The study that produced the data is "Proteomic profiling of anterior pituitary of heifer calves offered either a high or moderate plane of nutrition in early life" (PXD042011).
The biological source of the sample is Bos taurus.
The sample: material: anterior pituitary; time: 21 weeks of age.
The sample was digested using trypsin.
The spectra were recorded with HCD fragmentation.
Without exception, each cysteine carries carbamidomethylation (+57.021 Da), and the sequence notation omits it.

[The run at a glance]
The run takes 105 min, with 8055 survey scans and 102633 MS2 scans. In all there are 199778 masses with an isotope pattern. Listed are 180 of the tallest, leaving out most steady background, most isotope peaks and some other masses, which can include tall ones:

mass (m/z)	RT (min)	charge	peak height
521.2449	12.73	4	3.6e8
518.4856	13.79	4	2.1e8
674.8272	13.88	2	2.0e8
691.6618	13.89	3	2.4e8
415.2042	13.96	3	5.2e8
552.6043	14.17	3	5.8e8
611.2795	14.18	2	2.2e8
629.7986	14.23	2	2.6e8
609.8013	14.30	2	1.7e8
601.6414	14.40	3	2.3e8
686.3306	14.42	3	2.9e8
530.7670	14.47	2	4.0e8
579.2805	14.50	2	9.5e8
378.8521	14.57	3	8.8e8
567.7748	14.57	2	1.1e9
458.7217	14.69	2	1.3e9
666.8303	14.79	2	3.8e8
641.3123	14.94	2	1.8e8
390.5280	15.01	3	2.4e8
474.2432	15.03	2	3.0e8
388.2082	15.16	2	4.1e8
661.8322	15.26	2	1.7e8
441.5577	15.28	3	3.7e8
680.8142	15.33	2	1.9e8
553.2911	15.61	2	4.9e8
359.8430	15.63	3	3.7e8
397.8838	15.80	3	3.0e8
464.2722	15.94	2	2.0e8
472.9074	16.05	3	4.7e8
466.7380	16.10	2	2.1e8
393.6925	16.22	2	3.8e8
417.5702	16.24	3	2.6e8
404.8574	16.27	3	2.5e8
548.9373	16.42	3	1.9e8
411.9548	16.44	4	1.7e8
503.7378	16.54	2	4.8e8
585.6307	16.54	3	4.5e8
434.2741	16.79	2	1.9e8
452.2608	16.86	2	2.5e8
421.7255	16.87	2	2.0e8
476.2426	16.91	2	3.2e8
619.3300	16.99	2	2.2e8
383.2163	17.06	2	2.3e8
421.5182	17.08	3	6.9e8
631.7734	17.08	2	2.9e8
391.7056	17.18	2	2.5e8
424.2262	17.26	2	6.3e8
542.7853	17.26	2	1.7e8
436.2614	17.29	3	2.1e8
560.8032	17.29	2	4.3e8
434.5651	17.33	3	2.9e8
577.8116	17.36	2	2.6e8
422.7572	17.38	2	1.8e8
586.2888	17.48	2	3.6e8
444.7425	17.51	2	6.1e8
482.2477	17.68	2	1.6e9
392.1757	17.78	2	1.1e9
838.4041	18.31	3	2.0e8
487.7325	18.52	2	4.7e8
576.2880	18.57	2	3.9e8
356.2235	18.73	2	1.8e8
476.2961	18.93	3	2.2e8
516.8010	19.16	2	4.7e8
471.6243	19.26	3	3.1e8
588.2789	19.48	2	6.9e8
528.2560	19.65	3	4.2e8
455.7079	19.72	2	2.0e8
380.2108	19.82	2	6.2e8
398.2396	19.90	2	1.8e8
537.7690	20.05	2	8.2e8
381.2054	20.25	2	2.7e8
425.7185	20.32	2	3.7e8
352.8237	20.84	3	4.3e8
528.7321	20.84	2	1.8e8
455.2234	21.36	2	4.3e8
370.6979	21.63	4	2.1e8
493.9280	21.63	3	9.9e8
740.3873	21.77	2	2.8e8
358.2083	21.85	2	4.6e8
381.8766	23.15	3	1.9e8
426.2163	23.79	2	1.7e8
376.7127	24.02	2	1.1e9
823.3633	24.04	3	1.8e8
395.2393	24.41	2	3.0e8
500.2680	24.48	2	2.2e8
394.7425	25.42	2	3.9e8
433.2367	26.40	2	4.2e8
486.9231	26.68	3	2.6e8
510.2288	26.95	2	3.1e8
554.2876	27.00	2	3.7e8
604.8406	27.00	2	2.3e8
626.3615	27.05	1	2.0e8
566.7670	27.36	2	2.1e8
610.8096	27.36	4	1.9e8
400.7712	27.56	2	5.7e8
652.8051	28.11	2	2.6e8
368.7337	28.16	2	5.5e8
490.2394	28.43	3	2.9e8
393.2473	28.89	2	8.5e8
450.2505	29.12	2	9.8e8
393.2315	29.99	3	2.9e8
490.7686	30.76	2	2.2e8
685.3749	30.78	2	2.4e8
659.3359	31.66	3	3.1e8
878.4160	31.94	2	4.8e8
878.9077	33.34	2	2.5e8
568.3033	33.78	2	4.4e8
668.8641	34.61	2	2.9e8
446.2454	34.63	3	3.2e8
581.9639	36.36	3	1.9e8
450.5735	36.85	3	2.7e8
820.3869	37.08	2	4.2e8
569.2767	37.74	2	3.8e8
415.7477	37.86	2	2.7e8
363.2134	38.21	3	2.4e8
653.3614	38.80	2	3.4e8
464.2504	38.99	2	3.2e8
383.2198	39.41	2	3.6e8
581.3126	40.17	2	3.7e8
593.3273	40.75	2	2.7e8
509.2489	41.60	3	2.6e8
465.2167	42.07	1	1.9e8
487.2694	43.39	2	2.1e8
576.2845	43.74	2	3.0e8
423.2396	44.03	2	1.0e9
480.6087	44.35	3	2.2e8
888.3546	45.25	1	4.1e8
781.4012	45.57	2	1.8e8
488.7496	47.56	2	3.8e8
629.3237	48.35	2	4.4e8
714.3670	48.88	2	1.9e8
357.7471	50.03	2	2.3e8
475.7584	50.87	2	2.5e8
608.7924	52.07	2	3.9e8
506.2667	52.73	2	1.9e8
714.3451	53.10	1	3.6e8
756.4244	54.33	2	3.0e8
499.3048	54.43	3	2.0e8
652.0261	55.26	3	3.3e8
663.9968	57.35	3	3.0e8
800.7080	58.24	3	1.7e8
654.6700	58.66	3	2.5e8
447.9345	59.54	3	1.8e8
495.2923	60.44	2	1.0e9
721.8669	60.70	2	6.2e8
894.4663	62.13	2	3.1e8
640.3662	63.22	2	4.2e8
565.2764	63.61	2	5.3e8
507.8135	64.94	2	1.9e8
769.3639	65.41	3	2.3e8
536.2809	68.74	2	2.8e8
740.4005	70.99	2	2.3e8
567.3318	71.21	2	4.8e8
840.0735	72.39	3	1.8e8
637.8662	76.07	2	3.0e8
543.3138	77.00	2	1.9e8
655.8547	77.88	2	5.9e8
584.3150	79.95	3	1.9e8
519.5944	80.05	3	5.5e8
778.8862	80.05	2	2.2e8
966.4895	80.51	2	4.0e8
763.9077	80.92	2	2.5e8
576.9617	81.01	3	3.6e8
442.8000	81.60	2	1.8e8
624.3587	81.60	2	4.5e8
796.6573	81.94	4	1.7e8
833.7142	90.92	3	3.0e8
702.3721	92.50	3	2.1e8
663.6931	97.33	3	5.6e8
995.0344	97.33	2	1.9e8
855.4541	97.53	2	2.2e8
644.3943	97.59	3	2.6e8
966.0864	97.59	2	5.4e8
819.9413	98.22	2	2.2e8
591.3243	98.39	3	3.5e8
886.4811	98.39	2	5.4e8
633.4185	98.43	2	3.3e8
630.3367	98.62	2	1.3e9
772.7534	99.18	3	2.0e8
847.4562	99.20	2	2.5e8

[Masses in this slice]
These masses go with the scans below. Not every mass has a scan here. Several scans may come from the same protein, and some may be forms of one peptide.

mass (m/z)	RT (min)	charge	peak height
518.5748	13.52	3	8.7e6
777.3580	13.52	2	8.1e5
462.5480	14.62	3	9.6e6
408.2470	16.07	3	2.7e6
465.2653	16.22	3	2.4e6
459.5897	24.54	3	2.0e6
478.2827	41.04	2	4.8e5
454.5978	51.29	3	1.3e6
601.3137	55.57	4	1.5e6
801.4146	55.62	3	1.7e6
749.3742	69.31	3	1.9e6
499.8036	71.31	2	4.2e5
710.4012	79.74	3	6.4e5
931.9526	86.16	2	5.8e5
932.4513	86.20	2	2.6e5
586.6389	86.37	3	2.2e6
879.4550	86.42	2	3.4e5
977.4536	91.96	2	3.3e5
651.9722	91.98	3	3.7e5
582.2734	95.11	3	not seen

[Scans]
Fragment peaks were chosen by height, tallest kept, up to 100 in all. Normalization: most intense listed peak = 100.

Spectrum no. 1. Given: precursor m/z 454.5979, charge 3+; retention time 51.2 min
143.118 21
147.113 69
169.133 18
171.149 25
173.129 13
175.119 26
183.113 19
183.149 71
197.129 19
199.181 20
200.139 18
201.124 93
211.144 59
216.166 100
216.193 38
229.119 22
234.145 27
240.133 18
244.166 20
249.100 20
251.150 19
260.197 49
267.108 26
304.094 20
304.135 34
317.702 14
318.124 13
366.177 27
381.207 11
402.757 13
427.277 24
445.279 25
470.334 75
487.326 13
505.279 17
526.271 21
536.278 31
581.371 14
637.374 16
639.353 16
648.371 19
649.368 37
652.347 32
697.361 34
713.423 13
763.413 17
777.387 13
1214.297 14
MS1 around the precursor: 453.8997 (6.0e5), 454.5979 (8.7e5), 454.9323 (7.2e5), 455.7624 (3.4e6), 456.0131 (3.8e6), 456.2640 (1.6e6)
Possible identities: {"VEHLGLNEPLLK": 0.99}
Source protein: Major histocompatibility complex, class II, DR alpha (BOLA-DRA, F6QPB9)
Assigned peaks: 147.11 -> y1 | 201.12 -> a2 | 229.12 -> b2 | 240.13 -> b4(2+) | 260.20 -> y2 | 366.18 -> b3 | 470.33 -> y4 | 536.28 -> b5 | 581.37 -> y5-H2O | 649.37 -> b6 | 713.42 -> y6 | 763.41 -> b7

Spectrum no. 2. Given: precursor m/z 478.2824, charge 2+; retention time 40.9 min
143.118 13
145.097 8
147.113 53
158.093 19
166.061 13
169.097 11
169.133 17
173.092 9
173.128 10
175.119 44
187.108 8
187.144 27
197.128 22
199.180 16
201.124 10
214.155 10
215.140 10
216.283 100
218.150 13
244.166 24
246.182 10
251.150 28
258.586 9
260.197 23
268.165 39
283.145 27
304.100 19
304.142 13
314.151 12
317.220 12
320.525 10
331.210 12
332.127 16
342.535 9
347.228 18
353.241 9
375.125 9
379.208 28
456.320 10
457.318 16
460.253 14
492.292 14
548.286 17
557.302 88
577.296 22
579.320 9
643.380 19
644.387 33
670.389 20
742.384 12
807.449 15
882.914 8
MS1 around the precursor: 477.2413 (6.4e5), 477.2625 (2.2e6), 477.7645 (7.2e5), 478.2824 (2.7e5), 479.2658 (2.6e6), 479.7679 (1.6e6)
Possible identities: {"ATLLPEGVR": 0.99}
Source protein: Proline rich 15 (PRR15, G3MXB8)
Assigned peaks: 145.10 -> a2 | 158.09 -> y1-NH3 | 173.09 -> b2 | 175.12 -> y1 | 268.17 -> b3-H2O | 331.21 -> y3 | 460.25 -> y4 | 557.30 -> y5 | 670.39 -> y6

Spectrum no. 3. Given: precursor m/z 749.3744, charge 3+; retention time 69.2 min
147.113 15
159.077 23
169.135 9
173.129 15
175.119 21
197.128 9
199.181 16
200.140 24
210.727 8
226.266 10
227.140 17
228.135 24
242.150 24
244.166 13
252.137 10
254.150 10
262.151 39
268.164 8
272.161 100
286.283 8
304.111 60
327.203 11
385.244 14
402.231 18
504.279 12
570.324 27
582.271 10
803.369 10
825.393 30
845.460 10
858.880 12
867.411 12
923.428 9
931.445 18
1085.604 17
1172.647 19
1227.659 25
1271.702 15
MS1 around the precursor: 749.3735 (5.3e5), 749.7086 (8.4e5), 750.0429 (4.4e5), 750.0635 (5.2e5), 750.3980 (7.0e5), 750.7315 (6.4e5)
Possible identities: {"TGLLQQEEMEAQLRDLESR": 0.90}
Source protein: Sad1 and UNC84 domain containing 2 (SUN2, F6PTU3)
Assigned peaks: 159.08 -> b2 | 175.12 -> y1 | 244.17 -> a3 | 254.15 -> b3-H2O | 262.15 -> y2 | 272.16 -> b3 | 385.24 -> b4 | 504.28 -> y4 | 867.41 -> y14(2+) | 931.45 -> y15(2+)

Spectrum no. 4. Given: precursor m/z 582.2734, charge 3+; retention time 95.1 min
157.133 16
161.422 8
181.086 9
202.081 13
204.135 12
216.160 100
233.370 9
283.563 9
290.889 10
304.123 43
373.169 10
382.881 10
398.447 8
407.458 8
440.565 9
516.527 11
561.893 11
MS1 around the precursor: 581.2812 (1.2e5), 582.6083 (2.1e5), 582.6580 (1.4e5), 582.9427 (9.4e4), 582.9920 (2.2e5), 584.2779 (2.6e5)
Possible identities: {"ENEFSFEDNAIRSGK via the M+2 peak": 0.30, "another sequence or form": 0.70}
Source protein: a variant or close relative of Chromodomain-helicase-DNA-binding protein 4 (CHD4, F1N3F6), if the peptide is right
Assigned peaks: 204.14 -> y2

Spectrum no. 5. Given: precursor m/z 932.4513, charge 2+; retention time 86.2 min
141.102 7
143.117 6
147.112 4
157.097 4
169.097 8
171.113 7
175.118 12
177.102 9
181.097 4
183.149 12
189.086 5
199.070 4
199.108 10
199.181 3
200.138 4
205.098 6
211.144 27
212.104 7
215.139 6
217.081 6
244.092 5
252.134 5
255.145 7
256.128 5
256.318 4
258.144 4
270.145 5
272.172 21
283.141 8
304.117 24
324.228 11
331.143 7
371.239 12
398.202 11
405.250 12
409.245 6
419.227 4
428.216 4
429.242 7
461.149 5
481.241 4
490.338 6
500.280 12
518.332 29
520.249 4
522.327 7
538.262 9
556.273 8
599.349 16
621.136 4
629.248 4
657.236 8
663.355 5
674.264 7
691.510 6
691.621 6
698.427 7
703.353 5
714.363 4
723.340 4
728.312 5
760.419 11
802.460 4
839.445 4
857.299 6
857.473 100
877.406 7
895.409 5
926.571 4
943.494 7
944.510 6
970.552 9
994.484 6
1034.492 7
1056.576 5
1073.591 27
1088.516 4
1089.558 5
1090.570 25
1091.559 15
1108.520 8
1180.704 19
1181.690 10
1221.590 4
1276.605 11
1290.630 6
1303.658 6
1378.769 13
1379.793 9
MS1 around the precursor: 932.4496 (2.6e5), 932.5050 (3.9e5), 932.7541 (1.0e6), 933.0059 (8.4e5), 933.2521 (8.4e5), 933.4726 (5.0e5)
Possible identities: {"VDSEENVFNMVVEVPR via the M+1 peak": 0.99}
Source protein: a variant or close relative of inorganic diphosphatase (PPA2, A0A3Q1LXA8)
Assigned peaks: 175.12 -> y1 | 255.15 -> y2-NH3 | 272.17 -> y2 | 371.24 -> y3 | 500.28 -> y4 | 599.35 -> y5 | 657.24 -> b6-NH3 | 674.26 -> b6 | 698.43 -> y6 | 943.49 -> y8 | 1090.57 -> y9 | 1303.66 -> y11

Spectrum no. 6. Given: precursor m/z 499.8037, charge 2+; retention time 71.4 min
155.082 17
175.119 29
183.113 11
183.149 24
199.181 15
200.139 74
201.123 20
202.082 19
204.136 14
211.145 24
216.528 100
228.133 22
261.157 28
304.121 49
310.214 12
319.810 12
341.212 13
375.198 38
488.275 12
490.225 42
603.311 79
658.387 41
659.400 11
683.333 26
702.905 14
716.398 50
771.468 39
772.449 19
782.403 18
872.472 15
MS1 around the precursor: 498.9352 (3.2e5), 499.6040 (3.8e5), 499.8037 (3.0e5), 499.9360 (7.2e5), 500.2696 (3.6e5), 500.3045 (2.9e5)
Possible identities: {"NLLGLALER": 0.95}
Source protein: Ribonuclease P protein subunit p25-like protein (RPP25L, Q2KIR4)
Assigned peaks: 175.12 -> y1 | 200.14 -> a2 | 228.13 -> b2 | 341.21 -> b3 | 488.28 -> y4 | 658.39 -> y6 | 771.47 -> y7

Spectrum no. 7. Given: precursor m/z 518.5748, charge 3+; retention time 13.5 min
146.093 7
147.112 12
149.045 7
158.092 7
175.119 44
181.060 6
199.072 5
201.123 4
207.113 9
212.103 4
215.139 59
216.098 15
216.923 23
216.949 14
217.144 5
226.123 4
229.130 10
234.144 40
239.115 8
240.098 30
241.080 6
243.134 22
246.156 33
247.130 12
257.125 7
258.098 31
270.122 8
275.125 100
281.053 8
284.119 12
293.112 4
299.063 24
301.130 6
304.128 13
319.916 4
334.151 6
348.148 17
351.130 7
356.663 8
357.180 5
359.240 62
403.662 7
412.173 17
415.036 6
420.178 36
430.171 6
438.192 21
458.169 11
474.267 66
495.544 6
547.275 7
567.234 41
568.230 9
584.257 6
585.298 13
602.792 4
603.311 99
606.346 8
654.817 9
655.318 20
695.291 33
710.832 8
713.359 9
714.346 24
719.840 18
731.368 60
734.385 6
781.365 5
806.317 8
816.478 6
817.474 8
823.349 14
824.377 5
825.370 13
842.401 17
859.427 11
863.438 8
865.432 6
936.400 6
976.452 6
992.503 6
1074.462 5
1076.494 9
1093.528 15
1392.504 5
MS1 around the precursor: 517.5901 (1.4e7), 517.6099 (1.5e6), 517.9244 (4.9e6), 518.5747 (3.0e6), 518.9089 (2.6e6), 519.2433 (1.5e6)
Possible identities: {"HHYEQQQEDLAR": 0.99}
Source protein: Chromodomain-helicase-DNA-binding protein 4 (CHD4, F1N3F6)
Assigned peaks: 158.09 -> y1-NH3 | 175.12 -> y1 | 229.13 -> y2-NH3 | 246.16 -> y2 | 247.13 -> a2 | 257.13 -> int QQ | 275.13 -> b2 | 284.12 -> b4(2+) | 293.11 -> int YE | 301.13 -> int HY | 348.15 -> b5(2+) | 357.18 -> y6-H2O(2+) | 359.24 -> y3 | 403.66 -> b6-NH3(2+) | 420.18 -> b3-H2O | 430.17 -> int HYE | 438.19 -> b3 | 474.27 -> y4 | 567.23 -> b4 | 585.30 -> y5-H2O | 603.31 -> y5 | 695.29 -> b5 | 713.36 -> y6-H2O | 714.35 -> y6-NH3 | 731.37 -> y6 | 806.32 -> b6-NH3 | 823.35 -> b6 | 842.40 -> y7-NH3 | 859.43 -> y7

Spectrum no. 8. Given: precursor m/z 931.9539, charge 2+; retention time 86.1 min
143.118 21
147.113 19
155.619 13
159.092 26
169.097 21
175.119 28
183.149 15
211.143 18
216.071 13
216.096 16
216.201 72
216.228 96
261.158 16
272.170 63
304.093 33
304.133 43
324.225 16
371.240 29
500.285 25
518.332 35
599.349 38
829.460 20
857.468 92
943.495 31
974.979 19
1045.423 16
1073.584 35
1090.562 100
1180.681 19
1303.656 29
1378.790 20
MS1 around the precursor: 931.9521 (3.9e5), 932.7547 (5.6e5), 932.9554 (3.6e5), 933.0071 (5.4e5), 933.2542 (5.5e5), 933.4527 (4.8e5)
Possible identities: {"VDSEENVFNMVVEVPR": 0.99}
Source protein: a variant or close relative of inorganic diphosphatase (PPA2, A0A3Q1LXA8)
Assigned peaks: 175.12 -> y1 | 272.17 -> y2 | 371.24 -> y3 | 500.29 -> y4 | 599.35 -> y5 | 829.46 -> y7 | 943.50 -> y8 | 1090.56 -> y9

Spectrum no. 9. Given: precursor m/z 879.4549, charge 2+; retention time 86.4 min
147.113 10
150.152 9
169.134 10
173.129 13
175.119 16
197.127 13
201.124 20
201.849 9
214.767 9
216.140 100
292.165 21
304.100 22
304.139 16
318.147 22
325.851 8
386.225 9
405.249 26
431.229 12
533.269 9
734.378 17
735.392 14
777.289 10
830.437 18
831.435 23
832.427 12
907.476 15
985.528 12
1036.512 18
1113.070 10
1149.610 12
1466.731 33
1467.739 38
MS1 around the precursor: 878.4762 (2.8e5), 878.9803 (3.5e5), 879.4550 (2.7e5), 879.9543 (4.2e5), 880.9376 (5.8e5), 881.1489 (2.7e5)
Possible identities: {"YKPGYLEATLNWFR": 0.90}
Source protein: inorganic diphosphatase (PPA2, A0A3Q1LXA8)
Assigned peaks: 175.12 -> y1 | 292.17 -> b2 | 431.23 -> int PGYL | 735.39 -> y5 | 907.48 -> y7 | 1036.51 -> y8 | 1149.61 -> y9 | 1466.73 -> y12 | 1467.74 -> y12 isotope

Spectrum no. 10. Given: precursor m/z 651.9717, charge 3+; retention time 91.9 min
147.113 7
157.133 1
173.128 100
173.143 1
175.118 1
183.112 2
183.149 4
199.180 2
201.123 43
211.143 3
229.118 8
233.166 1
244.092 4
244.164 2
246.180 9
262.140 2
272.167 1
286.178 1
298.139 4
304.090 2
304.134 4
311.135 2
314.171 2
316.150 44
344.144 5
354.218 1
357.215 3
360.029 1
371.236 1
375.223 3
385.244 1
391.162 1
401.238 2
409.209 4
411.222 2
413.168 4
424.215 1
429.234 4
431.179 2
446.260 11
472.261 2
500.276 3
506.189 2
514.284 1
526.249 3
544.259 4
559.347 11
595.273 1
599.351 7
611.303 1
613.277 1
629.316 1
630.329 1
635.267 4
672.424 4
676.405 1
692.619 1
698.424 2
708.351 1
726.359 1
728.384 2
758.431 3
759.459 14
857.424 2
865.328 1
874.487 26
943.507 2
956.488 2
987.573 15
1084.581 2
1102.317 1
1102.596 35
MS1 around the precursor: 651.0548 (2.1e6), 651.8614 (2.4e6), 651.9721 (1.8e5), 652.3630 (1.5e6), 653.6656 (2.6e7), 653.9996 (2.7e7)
Possible identities: {"NDEYENVFNMVVEVPR": 0.90}
Source protein: inorganic diphosphatase (PPA2, A0A3Q1LXA8)
Assigned peaks: 175.12 -> y1 | 272.17 -> y2 | 354.22 -> y3-NH3 | 371.24 -> y3 | 472.26 -> y8(2+) | 500.28 -> y4 | 599.35 -> y5 | 698.42 -> y6 | 708.35 -> y12-NH3(2+) | 943.51 -> y8
Likely co-fragmented peptide: SLDLDSIIAEVK (2+), giving 147.11 -> y1 | 201.12 -> b2 | 246.18 -> y2 | 316.15 -> b3 | 375.22 -> y3 | 429.23 -> b4 | 446.26 -> y4 | 544.26 -> b5 | 559.35 -> y5 | 672.42 -> y6 | 759.46 -> y7 | 874.49 -> y8 | 987.57 -> y9 | 1102.60 -> y10

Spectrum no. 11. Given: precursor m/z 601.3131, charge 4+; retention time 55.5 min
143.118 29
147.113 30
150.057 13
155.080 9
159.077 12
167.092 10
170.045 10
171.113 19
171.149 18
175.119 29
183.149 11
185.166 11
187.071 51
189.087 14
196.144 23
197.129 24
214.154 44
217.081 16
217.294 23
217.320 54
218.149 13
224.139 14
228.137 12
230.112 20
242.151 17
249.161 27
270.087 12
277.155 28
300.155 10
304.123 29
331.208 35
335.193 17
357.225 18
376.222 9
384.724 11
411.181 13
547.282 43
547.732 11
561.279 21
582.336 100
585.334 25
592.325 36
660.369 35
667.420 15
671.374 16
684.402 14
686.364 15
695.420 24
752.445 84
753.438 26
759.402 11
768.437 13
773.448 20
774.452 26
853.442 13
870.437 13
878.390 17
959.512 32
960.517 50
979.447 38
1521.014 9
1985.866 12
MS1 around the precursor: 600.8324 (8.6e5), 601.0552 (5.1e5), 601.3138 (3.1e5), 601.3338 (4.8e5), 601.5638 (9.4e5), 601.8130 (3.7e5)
Possible identities: {"RSLPAGLGLSETQITSHGFDSTK": 0.90}
Source protein: ADP ribosylation factor interacting protein 1 (ARFIP1, A0AAA9SPQ2)
Assigned peaks: 147.11 -> y1 | 242.15 -> int AGL | 335.19 -> y3 | 357.23 -> b3 | 582.34 -> b6 | 667.42 -> a7 | 695.42 -> b7 | 752.45 -> b8 | 979.45 -> y9

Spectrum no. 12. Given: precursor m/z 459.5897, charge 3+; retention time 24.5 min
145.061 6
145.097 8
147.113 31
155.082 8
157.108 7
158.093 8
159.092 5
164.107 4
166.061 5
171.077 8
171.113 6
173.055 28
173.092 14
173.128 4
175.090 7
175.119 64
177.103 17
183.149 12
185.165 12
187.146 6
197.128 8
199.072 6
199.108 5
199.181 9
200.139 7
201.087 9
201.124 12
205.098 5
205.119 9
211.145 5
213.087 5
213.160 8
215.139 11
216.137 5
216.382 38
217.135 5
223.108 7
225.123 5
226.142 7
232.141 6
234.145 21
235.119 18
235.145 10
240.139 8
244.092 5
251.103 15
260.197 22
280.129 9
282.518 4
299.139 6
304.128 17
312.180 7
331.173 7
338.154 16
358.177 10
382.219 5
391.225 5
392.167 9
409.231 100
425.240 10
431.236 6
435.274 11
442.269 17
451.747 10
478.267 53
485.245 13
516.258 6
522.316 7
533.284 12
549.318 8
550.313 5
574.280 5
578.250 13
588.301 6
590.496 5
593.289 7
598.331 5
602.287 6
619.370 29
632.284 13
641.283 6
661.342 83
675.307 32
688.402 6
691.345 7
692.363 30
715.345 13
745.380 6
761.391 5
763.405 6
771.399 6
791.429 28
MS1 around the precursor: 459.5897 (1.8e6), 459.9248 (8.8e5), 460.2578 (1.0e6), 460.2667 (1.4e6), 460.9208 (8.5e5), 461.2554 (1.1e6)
Possible identities: {"[-17.0265]-QAPPRQPPLPHR": 0.99}
Source protein: KH domain-containing, RNA-binding, signal transduction-associated protein 1 (KHDRBS1, Q29RQ2)
Assigned peaks: 155.08 -> a2 | 157.11 -> y1-H2O | 158.09 -> y1-NH3 | 175.12 -> y1 | 205.12 -> y3(2+) | 280.13 -> b3 | 312.18 -> y2 | 331.17 -> b6(2+) | 382.22 -> int PRQ | 409.23 -> y3 | 516.26 -> b5-NH3 | 522.32 -> y4 | 533.28 -> b5 | 549.32 -> y9(2+) | 619.37 -> y5 | 661.34 -> b6
Likely co-fragmented peptide: KVVDPFSK (2+), giving 147.11 -> y1 | 234.15 -> y2 | 442.27 -> b4 | 478.27 -> y4 | 593.29 -> y5 | 692.36 -> y6 | 791.43 -> y7

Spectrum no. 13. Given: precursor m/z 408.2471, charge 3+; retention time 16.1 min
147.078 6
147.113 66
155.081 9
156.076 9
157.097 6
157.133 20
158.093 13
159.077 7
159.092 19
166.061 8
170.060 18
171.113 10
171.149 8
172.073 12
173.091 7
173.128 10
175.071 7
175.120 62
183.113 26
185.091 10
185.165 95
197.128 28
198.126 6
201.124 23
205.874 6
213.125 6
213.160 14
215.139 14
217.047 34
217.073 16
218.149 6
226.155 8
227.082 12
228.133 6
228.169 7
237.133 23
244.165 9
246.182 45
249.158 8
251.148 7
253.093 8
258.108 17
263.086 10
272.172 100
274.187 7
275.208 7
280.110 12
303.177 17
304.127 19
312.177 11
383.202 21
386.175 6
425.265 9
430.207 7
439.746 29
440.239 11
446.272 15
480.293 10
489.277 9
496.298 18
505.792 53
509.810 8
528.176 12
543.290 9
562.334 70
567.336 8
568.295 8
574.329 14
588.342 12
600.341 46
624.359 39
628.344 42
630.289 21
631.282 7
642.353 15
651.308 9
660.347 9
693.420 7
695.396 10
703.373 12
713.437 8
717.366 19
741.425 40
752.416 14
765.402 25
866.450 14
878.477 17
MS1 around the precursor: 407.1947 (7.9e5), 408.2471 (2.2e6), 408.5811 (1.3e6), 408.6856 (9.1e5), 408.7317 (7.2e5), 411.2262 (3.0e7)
Possible identities: {"VLSRGEVVHVK": 0.98}
Source protein: inorganic diphosphatase (PPA2, A0A3Q1LXA8)
Assigned peaks: 147.11 -> y1 | 185.17 -> a2 | 213.16 -> b2 | 228.17 -> y2-H2O | 246.18 -> y2 | 430.21 -> int SRGE | 489.28 -> b9(2+) | 505.79 -> y9(2+) | 562.33 -> y10(2+) | 642.35 -> b6 | 741.43 -> b7

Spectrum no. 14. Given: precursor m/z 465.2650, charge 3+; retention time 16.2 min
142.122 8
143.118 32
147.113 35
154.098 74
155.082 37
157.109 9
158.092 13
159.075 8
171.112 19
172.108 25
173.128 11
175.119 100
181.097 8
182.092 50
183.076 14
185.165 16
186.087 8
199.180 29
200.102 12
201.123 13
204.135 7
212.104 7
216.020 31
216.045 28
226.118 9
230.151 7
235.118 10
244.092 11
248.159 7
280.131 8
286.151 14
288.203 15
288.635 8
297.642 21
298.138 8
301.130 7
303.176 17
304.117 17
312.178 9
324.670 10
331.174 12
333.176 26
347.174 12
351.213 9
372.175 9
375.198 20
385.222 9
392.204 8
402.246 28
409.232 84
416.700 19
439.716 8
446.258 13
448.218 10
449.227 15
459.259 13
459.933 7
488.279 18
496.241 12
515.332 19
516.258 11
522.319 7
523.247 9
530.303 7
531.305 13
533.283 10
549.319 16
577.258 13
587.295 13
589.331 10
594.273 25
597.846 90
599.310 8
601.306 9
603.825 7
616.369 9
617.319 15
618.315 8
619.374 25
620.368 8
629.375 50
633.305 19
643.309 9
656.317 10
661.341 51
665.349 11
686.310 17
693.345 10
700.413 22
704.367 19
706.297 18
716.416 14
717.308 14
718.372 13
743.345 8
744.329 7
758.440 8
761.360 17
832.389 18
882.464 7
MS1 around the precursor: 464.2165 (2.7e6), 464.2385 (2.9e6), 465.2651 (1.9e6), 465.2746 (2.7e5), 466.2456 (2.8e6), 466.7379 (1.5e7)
Compared with scan 12, the neutral mass is about 17.03 Da heavier. The peaks in common include that scan's y1, y2, y3, y4, y5 and y9(2+).
Possible identities: {"QAPPRQPPLPHR": 0.99}
Source protein: KH domain-containing, RNA-binding, signal transduction-associated protein 1 (KHDRBS1, Q29RQ2)
Assigned peaks: 157.11 -> y1-H2O | 158.09 -> y1-NH3 | 172.11 -> a2 | 175.12 -> y1 | 182.09 -> b2-H2O | 183.08 -> b2-NH3 | 200.10 -> b2 | 280.13 -> b3-NH3 | 312.18 -> y2 | 331.17 -> b6-NH3(2+) | 351.21 -> int PPR | 392.20 -> y3-NH3 | 409.23 -> y3 | 459.26 -> precursor-H2O(3+) | 522.32 -> y4 | 533.28 -> b5-NH3 | 549.32 -> y9(2+) | 589.33 -> y10-NH3(2+) | 597.85 -> y10(2+) | 619.37 -> y5 | 661.34 -> b6-NH3 | 716.42 -> y6

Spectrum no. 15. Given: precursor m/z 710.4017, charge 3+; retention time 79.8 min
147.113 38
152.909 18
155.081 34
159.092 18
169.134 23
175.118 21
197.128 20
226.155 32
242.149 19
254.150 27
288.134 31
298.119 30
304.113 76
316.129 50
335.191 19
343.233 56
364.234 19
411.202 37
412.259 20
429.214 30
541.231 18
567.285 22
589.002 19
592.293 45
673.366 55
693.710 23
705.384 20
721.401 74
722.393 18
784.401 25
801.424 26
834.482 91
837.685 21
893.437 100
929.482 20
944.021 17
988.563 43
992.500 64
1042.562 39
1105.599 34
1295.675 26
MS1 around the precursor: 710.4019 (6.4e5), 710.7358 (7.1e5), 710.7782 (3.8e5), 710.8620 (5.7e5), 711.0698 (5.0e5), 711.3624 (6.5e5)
Possible identities: {"LHLSGVNLPGVLQQGCLPVK": 0.99}
Source protein: Ras association (RalGDS/AF-6) and pleckstrin homology domains 1 (RAPH1, A0A3Q1M2Z8)
Assigned peaks: 147.11 -> y1 | 254.15 -> int PGV | 343.23 -> y3 | 364.23 -> b3 | 673.37 -> y6 | 721.40 -> b7 | 784.40 -> y7-NH3 | 801.42 -> y7 | 834.48 -> b8 | 929.48 -> y8 | 988.56 -> b10 | 1042.56 -> y9
Likely co-fragmented peptide: EWLVGMLGAESTK (2+), giving 316.13 -> b2 | 335.19 -> y3 | 429.21 -> b3 | 592.29 -> y6 | 893.44 -> y9 | 992.50 -> y10

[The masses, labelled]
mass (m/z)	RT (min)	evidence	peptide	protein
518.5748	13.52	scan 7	HHYEQQQEDLAR	CHD4
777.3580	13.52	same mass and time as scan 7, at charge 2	HHYEQQQEDLAR	CHD4
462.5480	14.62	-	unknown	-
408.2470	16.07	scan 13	VLSRGEVVHVK	PPA2
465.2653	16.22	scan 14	QAPPRQPPLPHR	KHDRBS1
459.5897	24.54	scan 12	[-17.0265]-QAPPRQPPLPHR	KHDRBS1
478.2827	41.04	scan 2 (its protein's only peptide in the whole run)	ATLLPEGVR	PRR15 (rests on one peptide)
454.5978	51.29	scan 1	VEHLGLNEPLLK	BOLA-DRA
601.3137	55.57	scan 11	RSLPAGLGLSETQITSHGFDSTK	ARFIP1
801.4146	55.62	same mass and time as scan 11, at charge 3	RSLPAGLGLSETQITSHGFDSTK	ARFIP1
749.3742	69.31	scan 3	TGLLQQEEMEAQLRDLESR	SUN2
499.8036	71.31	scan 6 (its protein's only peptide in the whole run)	NLLGLALER	RPP25L (rests on one peptide)
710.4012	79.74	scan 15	LHLSGVNLPGVLQQGCLPVK	RAPH1
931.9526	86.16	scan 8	VDSEENVFNMVVEVPR	a variant or close relative of PPA2
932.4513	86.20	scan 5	VDSEENVFNMVVEVPR via the M+1 peak	a variant or close relative of PPA2
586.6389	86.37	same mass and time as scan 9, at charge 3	YKPGYLEATLNWFR	PPA2
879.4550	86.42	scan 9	YKPGYLEATLNWFR	PPA2
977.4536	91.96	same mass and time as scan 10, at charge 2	NDEYENVFNMVVEVPR	PPA2
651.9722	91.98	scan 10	NDEYENVFNMVVEVPR	PPA2
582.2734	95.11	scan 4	ENEFSFEDNAIRSGK via the M+2 peak (only a guess)	a variant or close relative of CHD4, if the peptide is right

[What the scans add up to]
- Scans 5, 8, 9, 10 and 13: 4 peptides of inorganic diphosphatase (PPA2, A0A3Q1LXA8) or of its close relatives.